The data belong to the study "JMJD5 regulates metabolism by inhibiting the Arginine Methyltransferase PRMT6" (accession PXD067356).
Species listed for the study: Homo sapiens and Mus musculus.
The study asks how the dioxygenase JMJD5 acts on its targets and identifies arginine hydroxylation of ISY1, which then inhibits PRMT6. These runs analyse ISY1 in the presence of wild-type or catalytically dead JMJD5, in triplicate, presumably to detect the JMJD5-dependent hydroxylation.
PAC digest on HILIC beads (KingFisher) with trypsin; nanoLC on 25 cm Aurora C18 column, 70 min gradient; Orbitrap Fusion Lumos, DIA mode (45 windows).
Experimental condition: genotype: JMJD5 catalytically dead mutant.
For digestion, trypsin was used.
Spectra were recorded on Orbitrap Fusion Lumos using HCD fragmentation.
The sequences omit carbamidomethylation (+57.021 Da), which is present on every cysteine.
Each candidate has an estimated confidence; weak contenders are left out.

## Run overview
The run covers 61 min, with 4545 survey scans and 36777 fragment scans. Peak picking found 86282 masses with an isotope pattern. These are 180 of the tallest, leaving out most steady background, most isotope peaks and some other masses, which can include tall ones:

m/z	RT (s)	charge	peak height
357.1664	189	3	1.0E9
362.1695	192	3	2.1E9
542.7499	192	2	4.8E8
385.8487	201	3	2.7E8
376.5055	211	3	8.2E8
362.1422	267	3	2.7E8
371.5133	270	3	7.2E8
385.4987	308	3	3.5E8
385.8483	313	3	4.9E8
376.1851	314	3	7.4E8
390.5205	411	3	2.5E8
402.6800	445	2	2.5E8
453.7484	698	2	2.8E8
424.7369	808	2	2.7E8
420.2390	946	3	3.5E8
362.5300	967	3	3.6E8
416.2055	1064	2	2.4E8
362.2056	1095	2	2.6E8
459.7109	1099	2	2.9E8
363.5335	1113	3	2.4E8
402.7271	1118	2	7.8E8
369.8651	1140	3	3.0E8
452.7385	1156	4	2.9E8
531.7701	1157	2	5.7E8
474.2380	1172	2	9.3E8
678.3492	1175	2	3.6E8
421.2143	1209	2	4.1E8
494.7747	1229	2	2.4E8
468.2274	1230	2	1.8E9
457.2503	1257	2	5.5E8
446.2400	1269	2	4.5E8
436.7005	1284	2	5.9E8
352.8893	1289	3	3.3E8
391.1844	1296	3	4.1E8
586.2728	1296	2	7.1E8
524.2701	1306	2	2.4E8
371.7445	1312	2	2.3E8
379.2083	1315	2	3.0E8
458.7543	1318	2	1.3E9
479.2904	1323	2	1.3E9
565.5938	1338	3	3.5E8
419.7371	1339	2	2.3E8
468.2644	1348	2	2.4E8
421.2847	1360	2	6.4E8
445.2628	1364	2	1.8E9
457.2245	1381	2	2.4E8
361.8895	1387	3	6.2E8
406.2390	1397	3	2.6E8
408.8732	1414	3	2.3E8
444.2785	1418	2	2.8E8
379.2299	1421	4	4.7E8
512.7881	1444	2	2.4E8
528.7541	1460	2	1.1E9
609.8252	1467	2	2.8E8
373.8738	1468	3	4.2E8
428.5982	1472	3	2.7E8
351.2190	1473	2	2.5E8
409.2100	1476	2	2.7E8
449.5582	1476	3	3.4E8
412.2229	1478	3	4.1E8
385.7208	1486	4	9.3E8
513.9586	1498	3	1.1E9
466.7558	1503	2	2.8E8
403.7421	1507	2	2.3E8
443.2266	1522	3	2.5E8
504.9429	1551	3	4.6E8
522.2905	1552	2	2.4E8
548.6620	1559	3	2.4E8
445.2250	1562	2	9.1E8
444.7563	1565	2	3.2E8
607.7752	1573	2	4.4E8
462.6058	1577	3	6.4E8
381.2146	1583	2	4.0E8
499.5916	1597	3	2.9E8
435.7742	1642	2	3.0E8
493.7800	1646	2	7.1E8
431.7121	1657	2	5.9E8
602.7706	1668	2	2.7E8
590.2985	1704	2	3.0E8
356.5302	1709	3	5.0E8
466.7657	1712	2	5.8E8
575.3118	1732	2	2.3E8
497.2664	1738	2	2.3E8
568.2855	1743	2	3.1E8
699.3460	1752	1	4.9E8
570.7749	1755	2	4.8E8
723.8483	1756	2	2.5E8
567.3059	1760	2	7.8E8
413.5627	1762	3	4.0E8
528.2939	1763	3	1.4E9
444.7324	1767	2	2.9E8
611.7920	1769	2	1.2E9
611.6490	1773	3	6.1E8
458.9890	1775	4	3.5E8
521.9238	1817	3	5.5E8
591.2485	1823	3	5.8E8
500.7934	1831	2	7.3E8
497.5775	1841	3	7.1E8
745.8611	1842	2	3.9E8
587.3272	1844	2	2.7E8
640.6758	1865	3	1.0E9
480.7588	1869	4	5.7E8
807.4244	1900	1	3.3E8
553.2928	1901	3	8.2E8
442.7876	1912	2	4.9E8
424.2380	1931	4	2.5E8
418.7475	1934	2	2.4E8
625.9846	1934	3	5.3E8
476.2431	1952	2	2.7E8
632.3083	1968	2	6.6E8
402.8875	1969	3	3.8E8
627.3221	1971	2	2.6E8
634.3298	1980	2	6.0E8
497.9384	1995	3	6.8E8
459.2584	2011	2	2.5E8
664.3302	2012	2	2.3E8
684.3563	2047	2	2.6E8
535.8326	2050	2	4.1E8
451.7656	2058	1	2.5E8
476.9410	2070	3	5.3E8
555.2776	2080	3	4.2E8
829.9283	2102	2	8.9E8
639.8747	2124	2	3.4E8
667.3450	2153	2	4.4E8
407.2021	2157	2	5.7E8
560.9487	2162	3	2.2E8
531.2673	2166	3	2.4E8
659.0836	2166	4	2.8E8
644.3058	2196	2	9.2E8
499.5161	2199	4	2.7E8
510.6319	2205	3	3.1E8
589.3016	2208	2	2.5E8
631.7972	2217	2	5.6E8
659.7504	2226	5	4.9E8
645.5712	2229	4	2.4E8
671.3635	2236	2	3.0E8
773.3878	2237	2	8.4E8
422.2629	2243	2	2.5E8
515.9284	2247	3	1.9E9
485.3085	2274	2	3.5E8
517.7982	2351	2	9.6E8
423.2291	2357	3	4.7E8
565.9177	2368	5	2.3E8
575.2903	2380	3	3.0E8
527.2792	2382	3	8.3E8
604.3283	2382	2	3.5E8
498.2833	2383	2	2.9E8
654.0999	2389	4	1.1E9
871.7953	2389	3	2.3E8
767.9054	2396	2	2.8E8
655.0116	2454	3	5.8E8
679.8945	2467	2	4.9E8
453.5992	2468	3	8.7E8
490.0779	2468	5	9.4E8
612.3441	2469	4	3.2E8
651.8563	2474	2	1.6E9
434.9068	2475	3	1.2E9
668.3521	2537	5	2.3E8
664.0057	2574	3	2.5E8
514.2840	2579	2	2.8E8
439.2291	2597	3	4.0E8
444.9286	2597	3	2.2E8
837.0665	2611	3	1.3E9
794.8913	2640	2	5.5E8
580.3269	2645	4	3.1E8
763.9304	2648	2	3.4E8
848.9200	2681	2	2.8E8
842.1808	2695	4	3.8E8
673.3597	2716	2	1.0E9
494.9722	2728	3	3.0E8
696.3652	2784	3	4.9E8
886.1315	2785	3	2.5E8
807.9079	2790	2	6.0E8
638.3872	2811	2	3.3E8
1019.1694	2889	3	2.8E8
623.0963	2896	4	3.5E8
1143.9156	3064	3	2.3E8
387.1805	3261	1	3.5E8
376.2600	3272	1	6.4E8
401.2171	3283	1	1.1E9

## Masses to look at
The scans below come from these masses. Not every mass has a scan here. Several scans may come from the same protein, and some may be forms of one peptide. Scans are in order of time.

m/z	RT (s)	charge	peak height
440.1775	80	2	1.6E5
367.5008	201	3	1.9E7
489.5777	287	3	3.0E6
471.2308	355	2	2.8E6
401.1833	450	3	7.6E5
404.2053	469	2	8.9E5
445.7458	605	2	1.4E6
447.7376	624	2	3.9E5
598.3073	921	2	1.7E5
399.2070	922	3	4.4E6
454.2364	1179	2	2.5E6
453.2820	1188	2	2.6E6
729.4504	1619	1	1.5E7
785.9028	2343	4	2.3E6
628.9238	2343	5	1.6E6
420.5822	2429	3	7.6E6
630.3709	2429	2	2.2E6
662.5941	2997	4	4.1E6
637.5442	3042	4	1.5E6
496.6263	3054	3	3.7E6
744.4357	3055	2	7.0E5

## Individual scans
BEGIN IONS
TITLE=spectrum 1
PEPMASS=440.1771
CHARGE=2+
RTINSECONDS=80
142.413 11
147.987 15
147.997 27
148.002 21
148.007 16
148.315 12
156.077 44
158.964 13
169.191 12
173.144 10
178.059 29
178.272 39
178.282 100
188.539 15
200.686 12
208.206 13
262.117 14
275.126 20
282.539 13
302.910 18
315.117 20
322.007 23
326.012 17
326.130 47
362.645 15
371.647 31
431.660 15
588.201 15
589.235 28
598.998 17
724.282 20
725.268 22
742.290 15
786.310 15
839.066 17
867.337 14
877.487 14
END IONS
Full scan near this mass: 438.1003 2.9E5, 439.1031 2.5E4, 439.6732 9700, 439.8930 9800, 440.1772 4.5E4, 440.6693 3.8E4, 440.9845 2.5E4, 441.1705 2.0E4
Ranking:
* GPCETCR (prob. 0.30)
* another sequence or form (prob. 0.70)
From: NF-X1-type zinc finger protein NFXL1 (NFXL1, Q6ZNB6), if the peptide is right
Peak identities: {"b3": 315.117, "precursor-NH3++": 431.660, "y5": 725.268}

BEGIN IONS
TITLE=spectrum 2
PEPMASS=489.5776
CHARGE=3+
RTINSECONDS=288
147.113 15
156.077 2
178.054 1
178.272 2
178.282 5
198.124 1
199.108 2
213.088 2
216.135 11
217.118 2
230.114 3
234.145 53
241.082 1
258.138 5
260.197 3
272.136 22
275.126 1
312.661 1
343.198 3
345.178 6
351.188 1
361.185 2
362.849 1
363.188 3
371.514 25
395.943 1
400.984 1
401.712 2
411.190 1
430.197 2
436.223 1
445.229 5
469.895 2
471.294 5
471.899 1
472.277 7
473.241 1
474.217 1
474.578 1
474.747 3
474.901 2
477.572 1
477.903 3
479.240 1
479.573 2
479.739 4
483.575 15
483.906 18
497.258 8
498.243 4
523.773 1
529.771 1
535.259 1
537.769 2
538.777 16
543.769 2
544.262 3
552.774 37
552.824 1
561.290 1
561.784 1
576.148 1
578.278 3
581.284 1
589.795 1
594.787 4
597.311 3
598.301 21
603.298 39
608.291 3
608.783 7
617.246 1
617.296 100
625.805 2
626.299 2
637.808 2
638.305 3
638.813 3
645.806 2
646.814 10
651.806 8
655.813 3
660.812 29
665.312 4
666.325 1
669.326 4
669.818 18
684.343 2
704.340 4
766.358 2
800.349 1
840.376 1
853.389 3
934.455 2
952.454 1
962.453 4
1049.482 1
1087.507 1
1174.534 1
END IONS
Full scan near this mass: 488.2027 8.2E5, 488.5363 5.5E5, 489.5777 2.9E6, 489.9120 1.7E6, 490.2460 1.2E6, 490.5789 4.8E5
Ranking:
* RDSRVSTSSQESK (prob. 0.99)
From: Zinc finger CCCH domain-containing protein 14 (ZC3H14, Q6PJT7)
Peak identities: {"y1": 147.113, "y2-H2O": 216.135, "y2-NH3": 217.118, "y2": 234.145, "b4++": 258.138, "b2": 272.136, "y3-H2O": 345.178, "b6++": 351.188, "y3": 363.188, "b7++": 401.712, "b8-H2O++": 436.223, "b8++": 445.229, "y4-H2O": 473.241, "y4-NH3": 474.217, "b9-H2O++": 479.739, "precursor-H2O+++": 483.575, "precursor-NH3+++": 483.906, "b4-H2O": 497.258, "b4-NH3": 498.243, "b10-H2O++": 543.769, "b10-NH3++": 544.262, "b10++": 552.774, "y5": 578.278, "b5-NH3": 597.311, "y11++": 598.301, "b11-H2O++": 608.291, "b11-NH3++": 608.783, "b11++": 617.296, "y12-H2O++": 646.814, "b12-H2O++": 651.806, "y12++": 655.813, "b12++": 660.812, "y6": 665.312, "b6-NH3": 684.343, "y7": 766.358, "y8": 853.389, "y9-H2O": 934.455, "y9": 952.454, "b10-NH3": 1087.507}

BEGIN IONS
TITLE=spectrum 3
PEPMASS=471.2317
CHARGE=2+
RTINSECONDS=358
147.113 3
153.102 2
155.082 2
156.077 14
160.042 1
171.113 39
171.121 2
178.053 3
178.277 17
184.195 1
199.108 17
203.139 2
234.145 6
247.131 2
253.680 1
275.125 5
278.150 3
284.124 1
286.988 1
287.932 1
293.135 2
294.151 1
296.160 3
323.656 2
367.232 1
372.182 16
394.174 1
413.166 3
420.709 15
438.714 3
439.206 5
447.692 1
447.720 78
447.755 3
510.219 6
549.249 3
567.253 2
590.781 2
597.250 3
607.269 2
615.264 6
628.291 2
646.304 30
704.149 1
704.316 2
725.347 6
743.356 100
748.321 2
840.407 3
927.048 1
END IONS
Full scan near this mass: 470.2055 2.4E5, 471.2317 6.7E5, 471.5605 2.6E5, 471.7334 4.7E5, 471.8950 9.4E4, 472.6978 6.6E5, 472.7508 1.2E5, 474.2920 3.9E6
Ranking:
* TPPPGEESK (prob. 0.99)
From: Trinucleotide repeat-containing gene 6B protein (Tnrc6b, Q8BKI2, Mus musculus)
Peak identities: {"y1": 147.113, "internal PG": 155.082, "a2": 171.113, "b2": 199.108, "y2": 234.145, "b3-H2O": 278.150, "internal PGE": 284.124, "b3": 296.160, "y6++": 323.656, "y7++": 372.182, "internal PGEE": 413.166, "y8++": 420.709, "internal PPGEE": 510.219, "y5": 549.249, "internal PPGEES": 597.250, "internal PPPGEE": 607.269, "y6-H2O": 628.291, "y6": 646.304, "y7-H2O": 725.347, "y7": 743.356, "y8": 840.407}

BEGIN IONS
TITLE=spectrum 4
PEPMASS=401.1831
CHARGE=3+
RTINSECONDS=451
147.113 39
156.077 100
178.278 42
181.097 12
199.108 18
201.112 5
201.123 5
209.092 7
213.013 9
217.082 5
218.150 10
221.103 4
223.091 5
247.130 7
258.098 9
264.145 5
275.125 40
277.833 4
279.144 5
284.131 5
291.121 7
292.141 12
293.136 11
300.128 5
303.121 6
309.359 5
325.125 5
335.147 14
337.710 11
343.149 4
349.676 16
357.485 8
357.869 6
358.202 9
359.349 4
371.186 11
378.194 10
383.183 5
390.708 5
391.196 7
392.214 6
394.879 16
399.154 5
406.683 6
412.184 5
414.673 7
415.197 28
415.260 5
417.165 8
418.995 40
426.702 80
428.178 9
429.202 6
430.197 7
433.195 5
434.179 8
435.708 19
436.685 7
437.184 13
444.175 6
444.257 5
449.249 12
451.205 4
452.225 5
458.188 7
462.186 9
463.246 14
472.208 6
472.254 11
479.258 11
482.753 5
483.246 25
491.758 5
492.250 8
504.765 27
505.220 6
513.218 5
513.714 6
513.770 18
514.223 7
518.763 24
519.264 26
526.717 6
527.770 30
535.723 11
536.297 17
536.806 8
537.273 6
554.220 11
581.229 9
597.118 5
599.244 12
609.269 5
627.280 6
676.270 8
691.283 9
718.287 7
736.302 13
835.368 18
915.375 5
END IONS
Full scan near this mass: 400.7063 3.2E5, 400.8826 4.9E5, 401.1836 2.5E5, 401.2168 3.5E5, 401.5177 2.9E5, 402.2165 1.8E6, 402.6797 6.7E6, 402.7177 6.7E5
Ranking: no peptide assigned

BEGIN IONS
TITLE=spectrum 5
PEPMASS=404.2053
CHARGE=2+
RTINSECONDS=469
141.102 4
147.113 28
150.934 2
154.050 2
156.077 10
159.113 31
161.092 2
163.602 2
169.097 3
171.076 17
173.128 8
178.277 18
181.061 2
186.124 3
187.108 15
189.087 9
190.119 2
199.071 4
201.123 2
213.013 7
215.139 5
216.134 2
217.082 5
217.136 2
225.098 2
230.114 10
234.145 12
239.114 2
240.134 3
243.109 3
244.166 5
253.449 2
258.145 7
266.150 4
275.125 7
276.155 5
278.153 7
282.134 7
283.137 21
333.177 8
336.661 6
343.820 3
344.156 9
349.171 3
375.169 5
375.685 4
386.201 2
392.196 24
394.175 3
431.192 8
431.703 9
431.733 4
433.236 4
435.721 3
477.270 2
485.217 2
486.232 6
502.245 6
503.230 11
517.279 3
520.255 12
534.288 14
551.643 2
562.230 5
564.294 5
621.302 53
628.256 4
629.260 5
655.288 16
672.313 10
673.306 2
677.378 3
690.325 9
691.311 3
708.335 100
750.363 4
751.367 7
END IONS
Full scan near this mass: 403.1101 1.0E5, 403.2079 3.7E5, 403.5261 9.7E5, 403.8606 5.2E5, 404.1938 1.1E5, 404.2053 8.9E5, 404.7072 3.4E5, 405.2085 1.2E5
Ranking:
* VSTQNMK (prob. 0.99)
From: Abl interactor 2 (ABI2, Q9NYB9)
Peak identities: {"y1": 147.113, "a2": 159.113, "internal ST-CO": 161.092, "b2-H2O": 169.097, "internal ST-H2O": 171.076, "b2": 187.108, "internal ST": 189.087, "internal TQ": 230.114, "internal QN": 243.109, "y2": 278.153, "internal TQN": 344.156, "y3-NH3": 375.169, "y3": 392.196, "internal STQN": 431.192, "y4-H2O": 502.245, "y4-NH3": 503.230, "y4": 520.255, "y5": 621.302, "y6-H2O": 690.325, "y6-NH3": 691.311, "y6": 708.335}

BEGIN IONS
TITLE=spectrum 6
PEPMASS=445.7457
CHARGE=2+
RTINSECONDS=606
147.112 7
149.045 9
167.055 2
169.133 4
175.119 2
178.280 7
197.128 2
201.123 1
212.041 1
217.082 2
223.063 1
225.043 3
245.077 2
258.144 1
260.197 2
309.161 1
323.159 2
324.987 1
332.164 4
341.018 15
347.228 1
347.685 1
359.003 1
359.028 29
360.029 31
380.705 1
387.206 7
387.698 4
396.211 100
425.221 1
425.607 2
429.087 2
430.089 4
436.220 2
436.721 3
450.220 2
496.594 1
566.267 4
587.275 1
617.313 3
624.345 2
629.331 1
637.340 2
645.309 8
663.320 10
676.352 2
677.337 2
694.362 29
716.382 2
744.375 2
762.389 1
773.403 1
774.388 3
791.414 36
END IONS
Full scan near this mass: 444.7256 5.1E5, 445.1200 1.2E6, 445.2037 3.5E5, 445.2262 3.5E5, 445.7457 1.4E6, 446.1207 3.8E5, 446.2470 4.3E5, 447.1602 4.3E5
Ranking: unassigned

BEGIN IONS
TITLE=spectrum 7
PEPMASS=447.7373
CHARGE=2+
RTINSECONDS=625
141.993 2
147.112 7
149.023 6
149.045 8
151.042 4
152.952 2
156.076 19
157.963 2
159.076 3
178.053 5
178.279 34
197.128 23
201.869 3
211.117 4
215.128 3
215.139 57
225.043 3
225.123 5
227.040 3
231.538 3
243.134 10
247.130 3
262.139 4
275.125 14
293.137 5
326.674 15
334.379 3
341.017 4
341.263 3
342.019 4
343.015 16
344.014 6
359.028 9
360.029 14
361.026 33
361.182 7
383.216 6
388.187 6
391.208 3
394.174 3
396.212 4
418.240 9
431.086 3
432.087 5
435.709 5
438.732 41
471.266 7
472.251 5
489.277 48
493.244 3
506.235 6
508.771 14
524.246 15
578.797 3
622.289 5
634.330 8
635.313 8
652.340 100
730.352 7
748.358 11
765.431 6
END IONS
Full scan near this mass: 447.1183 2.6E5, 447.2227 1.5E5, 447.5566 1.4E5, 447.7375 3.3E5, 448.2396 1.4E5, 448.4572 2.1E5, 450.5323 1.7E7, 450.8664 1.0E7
Ranking:
* ELYARDK (prob. 0.99)
From: Rho guanine nucleotide exchange factor 2 (ARHGEF2, Q92974)
Peak identities: {"y1": 147.112, "a2": 215.139, "b2-H2O": 225.123, "b2": 243.134, "y2": 262.139, "y5++": 326.674, "y6++": 383.216, "b3-H2O": 388.187, "internal YAR": 391.208, "y3": 418.240, "precursor-H2O++": 438.732, "y4-H2O": 471.266, "y4-NH3": 472.251, "y4": 489.277, "internal YARD": 506.235, "y5-H2O": 634.330, "y5-NH3": 635.313, "y5": 652.340, "b6-H2O": 730.352, "b6": 748.358, "y6": 765.431}

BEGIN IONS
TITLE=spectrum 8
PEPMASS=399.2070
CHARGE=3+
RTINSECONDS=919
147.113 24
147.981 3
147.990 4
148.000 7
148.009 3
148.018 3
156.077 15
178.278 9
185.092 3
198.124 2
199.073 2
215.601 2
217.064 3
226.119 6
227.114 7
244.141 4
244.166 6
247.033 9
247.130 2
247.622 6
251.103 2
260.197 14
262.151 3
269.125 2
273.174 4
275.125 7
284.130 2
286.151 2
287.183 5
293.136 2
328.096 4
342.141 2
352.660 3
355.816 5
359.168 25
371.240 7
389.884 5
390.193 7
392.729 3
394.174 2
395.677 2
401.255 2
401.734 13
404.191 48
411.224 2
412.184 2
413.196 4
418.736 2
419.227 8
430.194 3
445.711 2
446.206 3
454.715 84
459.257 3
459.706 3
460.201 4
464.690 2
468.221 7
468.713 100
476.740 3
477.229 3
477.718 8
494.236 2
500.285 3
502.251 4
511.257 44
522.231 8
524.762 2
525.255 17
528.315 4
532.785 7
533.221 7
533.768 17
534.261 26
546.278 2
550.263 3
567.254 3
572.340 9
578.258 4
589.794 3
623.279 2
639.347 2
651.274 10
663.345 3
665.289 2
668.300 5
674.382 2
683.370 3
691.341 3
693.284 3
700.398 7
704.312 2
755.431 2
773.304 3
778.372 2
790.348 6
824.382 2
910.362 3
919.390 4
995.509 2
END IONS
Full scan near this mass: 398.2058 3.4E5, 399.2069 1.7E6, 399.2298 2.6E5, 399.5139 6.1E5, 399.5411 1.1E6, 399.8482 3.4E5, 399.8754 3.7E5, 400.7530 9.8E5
Ranking:
* SRDYEREIK (prob. 0.99)
From: Lymphoid-specific helicase (HELLS, Q9NRZ9)
Peak identities: {"y1": 147.113, "b2-NH3": 227.114, "b2": 244.141, "y2": 260.197, "y4++": 273.174, "internal ER": 286.151, "b3-NH3": 342.141, "b3": 359.168, "b6-NH3++": 395.677, "b6++": 404.191, "y6++": 419.227, "b7-H2O++": 459.706, "b7-NH3++": 460.201, "b7++": 468.713, "y7++": 476.740, "a4": 494.236, "b4": 522.231, "b8++": 525.255, "y4-NH3": 528.315, "y8-NH3++": 546.278, "internal YERE": 578.258, "a5": 623.279, "b5": 651.274, "y5": 674.382, "b6-NH3": 790.348, "b7-NH3": 919.390}

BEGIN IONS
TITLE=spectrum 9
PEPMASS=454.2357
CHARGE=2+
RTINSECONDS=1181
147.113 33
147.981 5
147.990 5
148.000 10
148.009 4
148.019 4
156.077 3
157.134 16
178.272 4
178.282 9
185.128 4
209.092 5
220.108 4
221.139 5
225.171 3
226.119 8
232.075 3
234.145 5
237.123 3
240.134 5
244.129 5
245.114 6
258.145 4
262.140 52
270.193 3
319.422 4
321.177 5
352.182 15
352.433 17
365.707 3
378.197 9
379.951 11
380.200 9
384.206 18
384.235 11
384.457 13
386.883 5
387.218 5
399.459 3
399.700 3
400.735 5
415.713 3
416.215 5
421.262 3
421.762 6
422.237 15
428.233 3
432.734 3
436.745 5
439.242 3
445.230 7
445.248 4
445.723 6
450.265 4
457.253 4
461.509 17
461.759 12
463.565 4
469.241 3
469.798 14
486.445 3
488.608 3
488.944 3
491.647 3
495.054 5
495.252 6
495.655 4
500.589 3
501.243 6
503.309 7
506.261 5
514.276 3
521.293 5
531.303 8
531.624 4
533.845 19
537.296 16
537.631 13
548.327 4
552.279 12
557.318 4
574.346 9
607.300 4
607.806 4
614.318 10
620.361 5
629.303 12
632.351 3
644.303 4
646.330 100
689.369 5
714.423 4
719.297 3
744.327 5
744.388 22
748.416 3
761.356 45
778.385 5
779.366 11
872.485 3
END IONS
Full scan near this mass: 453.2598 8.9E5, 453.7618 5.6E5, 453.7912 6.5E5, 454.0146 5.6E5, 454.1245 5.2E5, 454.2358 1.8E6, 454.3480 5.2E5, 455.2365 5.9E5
Ranking:
* RLNFDDK (prob. 0.95)
From: Centromere protein C (CENPC, Q03188)
Peak identities: {"y1": 147.113, "y2-H2O": 244.129, "y2-NH3": 245.114, "y2": 262.140, "b2": 270.193, "b3": 384.235, "precursor-H2O++": 445.230, "precursor-NH3++": 445.723, "a4": 503.309, "b4-NH3": 514.276, "b4": 531.303, "b5-NH3": 629.303, "b5": 646.330, "b6-NH3": 744.327, "b6": 761.356}

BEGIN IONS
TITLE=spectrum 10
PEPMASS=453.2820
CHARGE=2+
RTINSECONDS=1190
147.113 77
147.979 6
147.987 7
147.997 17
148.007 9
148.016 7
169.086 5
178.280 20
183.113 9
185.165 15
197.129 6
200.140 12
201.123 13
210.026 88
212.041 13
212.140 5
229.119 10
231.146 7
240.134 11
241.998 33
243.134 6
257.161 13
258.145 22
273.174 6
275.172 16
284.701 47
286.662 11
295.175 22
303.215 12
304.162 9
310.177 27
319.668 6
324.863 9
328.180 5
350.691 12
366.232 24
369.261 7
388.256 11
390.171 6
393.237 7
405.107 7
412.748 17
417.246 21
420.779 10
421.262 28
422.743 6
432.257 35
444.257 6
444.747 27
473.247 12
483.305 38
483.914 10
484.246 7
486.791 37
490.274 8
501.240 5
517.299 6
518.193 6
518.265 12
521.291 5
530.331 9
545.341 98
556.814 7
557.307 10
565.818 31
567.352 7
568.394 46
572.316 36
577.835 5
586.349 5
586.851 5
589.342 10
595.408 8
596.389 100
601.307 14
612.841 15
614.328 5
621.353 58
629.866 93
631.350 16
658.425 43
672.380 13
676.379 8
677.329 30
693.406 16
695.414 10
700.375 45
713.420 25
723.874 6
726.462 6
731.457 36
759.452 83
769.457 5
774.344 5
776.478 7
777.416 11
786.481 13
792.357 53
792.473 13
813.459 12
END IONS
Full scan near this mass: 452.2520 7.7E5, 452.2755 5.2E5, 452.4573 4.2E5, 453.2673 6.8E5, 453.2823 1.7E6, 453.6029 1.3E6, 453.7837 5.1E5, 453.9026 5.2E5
Ranking:
* LVRNIYK (prob. 0.98)
From: Lymphoid-specific helicase (HELLS, Q9NRZ9)
Peak identities: {"y1": 147.113, "a2": 185.165, "y2": 310.177, "b3": 369.261, "b4": 483.305, "a5": 568.394, "b5": 596.389, "y5-NH3": 676.379, "y5": 693.406, "a6": 731.457, "b6": 759.452, "y6": 792.473}

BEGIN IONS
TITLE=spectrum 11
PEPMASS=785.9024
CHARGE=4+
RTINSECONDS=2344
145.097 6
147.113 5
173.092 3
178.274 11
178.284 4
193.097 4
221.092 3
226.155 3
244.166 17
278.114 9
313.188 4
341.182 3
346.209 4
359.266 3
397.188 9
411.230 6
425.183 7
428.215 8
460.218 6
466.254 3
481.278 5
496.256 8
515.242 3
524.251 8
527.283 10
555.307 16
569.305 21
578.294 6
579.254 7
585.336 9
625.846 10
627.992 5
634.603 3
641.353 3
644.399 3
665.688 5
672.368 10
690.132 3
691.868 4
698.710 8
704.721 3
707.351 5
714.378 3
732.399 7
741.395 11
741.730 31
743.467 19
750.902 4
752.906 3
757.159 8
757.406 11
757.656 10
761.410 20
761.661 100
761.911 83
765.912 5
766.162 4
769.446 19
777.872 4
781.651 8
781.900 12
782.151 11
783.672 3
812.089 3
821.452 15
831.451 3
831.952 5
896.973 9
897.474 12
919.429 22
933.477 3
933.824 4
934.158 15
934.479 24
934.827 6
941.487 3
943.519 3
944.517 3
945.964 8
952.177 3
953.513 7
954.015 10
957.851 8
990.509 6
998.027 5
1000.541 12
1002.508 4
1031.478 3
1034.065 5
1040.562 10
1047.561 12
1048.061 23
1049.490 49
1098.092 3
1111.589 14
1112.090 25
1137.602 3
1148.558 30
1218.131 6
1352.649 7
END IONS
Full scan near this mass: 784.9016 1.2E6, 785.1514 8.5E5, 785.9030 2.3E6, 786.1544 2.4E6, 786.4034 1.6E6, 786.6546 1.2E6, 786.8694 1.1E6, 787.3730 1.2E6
Ranking:
* TADSLRVLSGHLMQTRDLVQPDKPAS(ph)PK (prob. 0.98)
From: Zinc finger CCCH domain-containing protein 14 (ZC3H14, Q6PJT7)
Peak identities: {"a2": 145.097, "y1": 147.113, "b2": 173.092, "y2-H2O": 226.155, "y2": 244.166, "y3-H3PO4": 313.188, "internal PDK": 341.182, "y8-H3PO4++": 411.230, "y8++": 460.218, "y5-H3PO4": 481.278, "y9-H2O++": 515.242, "y9++": 524.251, "b11++": 569.305, "y5": 579.254, "b12++": 625.846, "b17+++": 627.992, "b18+++": 665.688, "b19+++": 698.710, "y6": 707.351, "b20+++": 741.395, "precursor-H3PO4++++": 761.410, "precursor-NH3++++": 781.651, "precursor-NH3++++ isotope": 781.900, "precursor-NH3++++ 2nd isotope": 782.151, "b22+++": 812.089, "y8-H3PO4": 821.452, "y15-H3PO4++": 831.451, "y15-H3PO4++ isotope": 831.952, "y16-H3PO4++": 896.973, "y16-H3PO4++ isotope": 897.474, "y8": 919.429, "b17++": 941.487, "b9": 943.519, "b9 isotope": 944.517, "y16++": 945.964, "y17-H3PO4++": 953.513, "y17-H3PO4++ isotope": 954.015, "b18++": 998.027, "b10": 1000.541, "y17++": 1002.508, "b19++": 1047.561, "b19++ isotope": 1048.061, "b20++": 1111.589, "b20++ isotope": 1112.090, "b11": 1137.602}

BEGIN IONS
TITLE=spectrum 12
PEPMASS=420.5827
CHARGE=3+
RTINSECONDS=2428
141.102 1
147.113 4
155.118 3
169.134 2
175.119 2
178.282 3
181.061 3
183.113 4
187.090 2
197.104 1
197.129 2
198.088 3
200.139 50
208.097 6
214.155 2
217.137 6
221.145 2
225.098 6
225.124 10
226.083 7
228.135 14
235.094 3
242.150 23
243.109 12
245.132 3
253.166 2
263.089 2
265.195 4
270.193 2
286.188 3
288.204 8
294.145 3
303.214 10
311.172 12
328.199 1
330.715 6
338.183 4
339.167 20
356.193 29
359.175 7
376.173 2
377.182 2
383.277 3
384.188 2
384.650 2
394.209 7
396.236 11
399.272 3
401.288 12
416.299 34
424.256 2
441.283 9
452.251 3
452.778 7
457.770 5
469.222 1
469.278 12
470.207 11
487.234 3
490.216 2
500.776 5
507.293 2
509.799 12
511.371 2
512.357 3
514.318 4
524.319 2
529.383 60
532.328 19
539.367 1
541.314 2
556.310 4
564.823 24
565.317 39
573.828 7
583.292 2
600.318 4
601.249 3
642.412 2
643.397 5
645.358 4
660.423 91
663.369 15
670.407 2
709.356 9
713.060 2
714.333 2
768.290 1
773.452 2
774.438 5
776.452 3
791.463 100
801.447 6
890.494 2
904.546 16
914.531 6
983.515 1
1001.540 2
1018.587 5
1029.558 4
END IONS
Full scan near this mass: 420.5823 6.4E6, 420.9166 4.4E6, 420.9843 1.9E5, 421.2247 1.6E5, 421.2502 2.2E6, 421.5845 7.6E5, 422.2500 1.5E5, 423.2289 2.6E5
Ranking:
* LQNIMMLLRK (prob. 0.99)
From: Lymphoid-specific helicase (HELLS, Q9NRZ9)
Peak identities: {"y1": 147.113, "y3-NH3++": 200.139, "a2": 214.155, "internal IM-CO": 217.137, "b2-NH3": 225.124, "internal NI": 228.135, "internal MM-CO": 235.094, "b2": 242.150, "internal QN": 243.109, "internal IM": 245.132, "internal MM": 263.089, "y4++": 265.195, "internal LR": 270.193, "y2-NH3": 286.188, "y2": 303.214, "a3": 328.199, "y5++": 330.715, "b3-H2O": 338.183, "b3-NH3": 339.167, "b3": 356.193, "internal NIM": 359.175, "internal IMM": 376.173, "internal LLR": 383.277, "y6++": 396.236, "y3-NH3": 399.272, "y3": 416.299, "a4": 441.283, "b4-NH3": 452.251, "y7++": 452.778, "b4": 469.278, "internal QNIM": 487.234, "internal NIMM": 490.216, "y8++": 509.799, "y4-H2O": 511.371, "y4-NH3": 512.357, "internal MLLR": 514.318, "y4": 529.383, "y9-NH3++": 565.317, "y9++": 573.828, "b5-NH3": 583.292, "b5": 600.318, "y5-NH3": 643.397, "y5": 660.423, "b6-NH3": 714.333, "y6-NH3": 774.438, "y6": 791.463, "y7": 904.546, "y8": 1018.587}

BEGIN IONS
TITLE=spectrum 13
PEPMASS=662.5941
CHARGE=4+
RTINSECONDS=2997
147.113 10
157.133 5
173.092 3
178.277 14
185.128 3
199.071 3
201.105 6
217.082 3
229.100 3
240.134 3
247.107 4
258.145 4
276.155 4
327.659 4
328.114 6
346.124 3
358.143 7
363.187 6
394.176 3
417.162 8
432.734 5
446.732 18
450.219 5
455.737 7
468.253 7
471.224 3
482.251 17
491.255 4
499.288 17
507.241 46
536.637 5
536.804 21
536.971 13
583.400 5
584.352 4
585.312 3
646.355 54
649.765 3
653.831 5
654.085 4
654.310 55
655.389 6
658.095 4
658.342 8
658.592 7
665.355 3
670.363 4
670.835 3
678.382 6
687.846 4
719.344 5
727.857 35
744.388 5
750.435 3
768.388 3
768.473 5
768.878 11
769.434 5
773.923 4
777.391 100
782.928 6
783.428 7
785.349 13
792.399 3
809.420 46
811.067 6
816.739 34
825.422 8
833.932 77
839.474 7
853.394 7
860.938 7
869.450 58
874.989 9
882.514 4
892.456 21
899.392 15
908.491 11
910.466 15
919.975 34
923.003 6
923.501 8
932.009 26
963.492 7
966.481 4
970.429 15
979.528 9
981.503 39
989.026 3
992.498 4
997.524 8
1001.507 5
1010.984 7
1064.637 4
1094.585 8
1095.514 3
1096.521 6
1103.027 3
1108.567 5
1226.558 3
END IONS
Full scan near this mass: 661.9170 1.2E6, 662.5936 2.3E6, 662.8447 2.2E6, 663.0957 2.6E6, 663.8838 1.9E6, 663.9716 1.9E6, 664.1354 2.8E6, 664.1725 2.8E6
Ranking:
* KQEIFYTAIVNRTIANMFGSSEK (prob. 0.99)
From: Lymphoid-specific helicase (HELLS, Q9NRZ9)
Peak identities: {"y1": 147.113, "internal AI-CO": 157.133, "y3-H2O++": 173.092, "internal AI": 185.128, "internal SE-H2O": 199.071, "internal SE": 217.082, "b2-NH3": 240.134, "y2-H2O": 258.145, "y2": 276.155, "y6++": 327.659, "y3": 363.187, "b7-H2O++": 446.732, "y4": 450.219, "b7++": 455.737, "b8-H2O++": 482.251, "b8++": 491.255, "b4": 499.288, "y5": 507.241, "b5": 646.355, "y6": 654.310, "precursor-H2O++++": 658.095, "precursor-NH3++++": 658.342, "precursor-NH3++++ isotope": 658.592, "b17+++": 665.355, "y12++": 670.835, "y13-NH3++": 719.344, "y13++": 727.857, "y14-H2O++": 768.388, "y14-NH3++": 768.878, "b13-H2O++": 773.923, "y14++": 777.391, "b13++": 782.928, "b13++ isotope": 783.428, "y7": 785.349, "b6-NH3": 792.399, "b6": 809.420, "y15-NH3++": 825.422, "y15++": 833.932, "b14++": 839.474, "y16-NH3++": 860.938, "y16++": 869.450, "b15++": 874.989, "b7-H2O": 892.456, "y8": 899.392, "b7": 910.466, "y17++": 919.975, "b16-H2O++": 923.003, "b16-NH3++": 923.501, "b16++": 932.009, "b8-H2O": 963.492, "y9": 970.429, "b8": 981.503, "y18-H2O++": 992.498, "b17++": 997.524, "y18++": 1001.507, "b9": 1094.585}

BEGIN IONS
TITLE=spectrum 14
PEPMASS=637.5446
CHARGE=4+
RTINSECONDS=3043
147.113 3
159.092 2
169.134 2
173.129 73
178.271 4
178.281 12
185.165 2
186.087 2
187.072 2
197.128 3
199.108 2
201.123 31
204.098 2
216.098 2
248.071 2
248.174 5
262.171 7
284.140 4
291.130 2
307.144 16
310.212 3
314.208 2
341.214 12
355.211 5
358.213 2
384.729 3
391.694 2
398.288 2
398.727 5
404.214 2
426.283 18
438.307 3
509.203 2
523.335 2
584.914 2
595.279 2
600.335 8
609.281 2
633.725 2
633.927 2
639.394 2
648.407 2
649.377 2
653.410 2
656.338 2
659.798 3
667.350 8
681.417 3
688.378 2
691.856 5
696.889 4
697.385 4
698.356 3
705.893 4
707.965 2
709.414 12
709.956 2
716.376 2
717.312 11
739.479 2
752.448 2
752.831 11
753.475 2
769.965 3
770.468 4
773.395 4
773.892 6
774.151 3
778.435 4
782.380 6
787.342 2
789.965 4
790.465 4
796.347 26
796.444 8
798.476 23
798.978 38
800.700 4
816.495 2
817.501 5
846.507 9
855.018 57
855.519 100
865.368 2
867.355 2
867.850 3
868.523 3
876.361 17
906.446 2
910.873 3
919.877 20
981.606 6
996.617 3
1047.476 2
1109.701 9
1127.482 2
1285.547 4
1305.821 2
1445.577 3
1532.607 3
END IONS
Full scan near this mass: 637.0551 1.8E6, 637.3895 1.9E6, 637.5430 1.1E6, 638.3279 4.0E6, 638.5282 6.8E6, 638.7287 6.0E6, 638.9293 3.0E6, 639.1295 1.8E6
Ranking:
* VRGLPWSCSADEVMRFFSDCK (prob. 0.99)
From: Heterogeneous nuclear ribonucleoprotein H2 (HNRNPH2, P55795)
Peak identities: {"y1": 147.113, "imm. W": 159.092, "b5++": 262.171, "y2": 307.144, "b6++": 355.211, "a4": 398.288, "b7++": 398.727, "b4": 426.283, "y4": 509.203, "b5": 523.335, "y9++": 595.279, "y10++": 659.798, "a6": 681.417, "y17+++": 707.965, "b6": 709.414, "y11++": 717.312, "y12++": 752.831, "b7-H2O": 778.435, "y13-H2O++": 787.342, "y13++": 796.347, "b7": 796.444, "y14-H2O++": 867.355, "y14-NH3++": 867.850, "y14++": 876.361, "y15-H2O++": 910.873, "y15++": 919.877}
Likely interfering peptide: TVIGSVLLRELKPVLSQG [z=3] - b2 201.123, y2 204.098, y3 291.130, b3 314.208, y4 404.214, y6 600.335

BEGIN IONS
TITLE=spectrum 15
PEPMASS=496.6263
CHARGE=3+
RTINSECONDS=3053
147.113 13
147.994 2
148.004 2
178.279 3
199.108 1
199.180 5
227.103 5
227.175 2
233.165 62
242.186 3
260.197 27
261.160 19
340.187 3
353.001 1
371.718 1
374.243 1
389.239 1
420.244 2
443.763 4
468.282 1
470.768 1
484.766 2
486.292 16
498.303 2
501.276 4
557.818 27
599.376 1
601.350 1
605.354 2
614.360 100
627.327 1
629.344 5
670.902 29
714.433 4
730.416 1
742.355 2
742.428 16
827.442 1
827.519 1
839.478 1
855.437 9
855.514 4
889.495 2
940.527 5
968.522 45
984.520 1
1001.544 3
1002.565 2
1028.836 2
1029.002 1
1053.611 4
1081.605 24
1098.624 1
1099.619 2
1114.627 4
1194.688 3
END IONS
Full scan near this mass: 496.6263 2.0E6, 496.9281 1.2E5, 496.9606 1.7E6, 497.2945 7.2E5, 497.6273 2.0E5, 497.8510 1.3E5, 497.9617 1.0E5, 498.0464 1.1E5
Ranking:
* FLILDRMLPELK (prob. 0.99)
From: Lymphoid-specific helicase (HELLS, Q9NRZ9)
Peak identities: {"y1": 147.113, "internal PE-CO": 199.108, "internal LI-CO": 199.180, "internal PE": 227.103, "internal LI": 227.175, "a2": 233.165, "y2-H2O": 242.186, "y2": 260.197, "b2": 261.160, "internal LPE": 340.187, "b3": 374.243, "y3": 389.239, "y7++": 443.763, "y4-H2O": 468.282, "y4": 486.292, "internal ILDR": 498.303, "y8++": 501.276, "y9++": 557.818, "y5": 599.376, "y10-H2O++": 605.354, "y10++": 614.360, "y11++": 670.902, "y6": 730.416, "b7": 889.495, "y8-NH3": 984.520, "y8": 1001.544, "y9": 1114.627}

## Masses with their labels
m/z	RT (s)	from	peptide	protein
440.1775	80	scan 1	GPCETCR (only a guess)	NFXL1, if the peptide is right
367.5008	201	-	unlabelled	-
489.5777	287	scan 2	RDSRVSTSSQESK	ZC3H14
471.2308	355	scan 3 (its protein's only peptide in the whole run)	TPPPGEESK	Tnrc6b (rests on one peptide)
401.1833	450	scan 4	unlabelled	-
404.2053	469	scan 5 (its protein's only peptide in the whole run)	VSTQNMK	ABI2 (rests on one peptide)
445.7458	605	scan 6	unlabelled	-
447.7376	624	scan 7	ELYARDK	ARHGEF2
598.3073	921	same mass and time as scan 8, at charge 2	SRDYEREIK	HELLS
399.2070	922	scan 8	SRDYEREIK	HELLS
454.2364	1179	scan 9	RLNFDDK	CENPC
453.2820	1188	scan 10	LVRNIYK	HELLS
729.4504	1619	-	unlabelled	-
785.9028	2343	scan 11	TADSLRVLSGHLMQTRDLVQPDKPAS(ph)PK	ZC3H14
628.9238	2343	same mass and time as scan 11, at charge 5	TADSLRVLSGHLMQTRDLVQPDKPAS(ph)PK	ZC3H14
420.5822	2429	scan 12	LQNIMMLLRK	HELLS
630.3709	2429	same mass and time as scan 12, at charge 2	LQNIMMLLRK	HELLS
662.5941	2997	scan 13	KQEIFYTAIVNRTIANMFGSSEK	HELLS
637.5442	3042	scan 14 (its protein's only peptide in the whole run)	VRGLPWSCSADEVMRFFSDCK	HNRNPH2 (rests on one peptide)
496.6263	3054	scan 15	FLILDRMLPELK	HELLS
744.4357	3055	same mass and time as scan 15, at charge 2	FLILDRMLPELK	HELLS

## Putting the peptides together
- Scans 2 and 11: 2 peptides of Zinc finger CCCH domain-containing protein 14 (ZC3H14, Q6PJT7). These scans cover residues 127-139 and 490-517 of its 736 residues.
- Scans 8, 10, 12, 13 and 15: 5 peptides of Lymphoid-specific helicase (HELLS, Q9NRZ9). These scans cover residues 312-318, 475-497, 560-569, 601-612 and 777-785 of its 838 residues.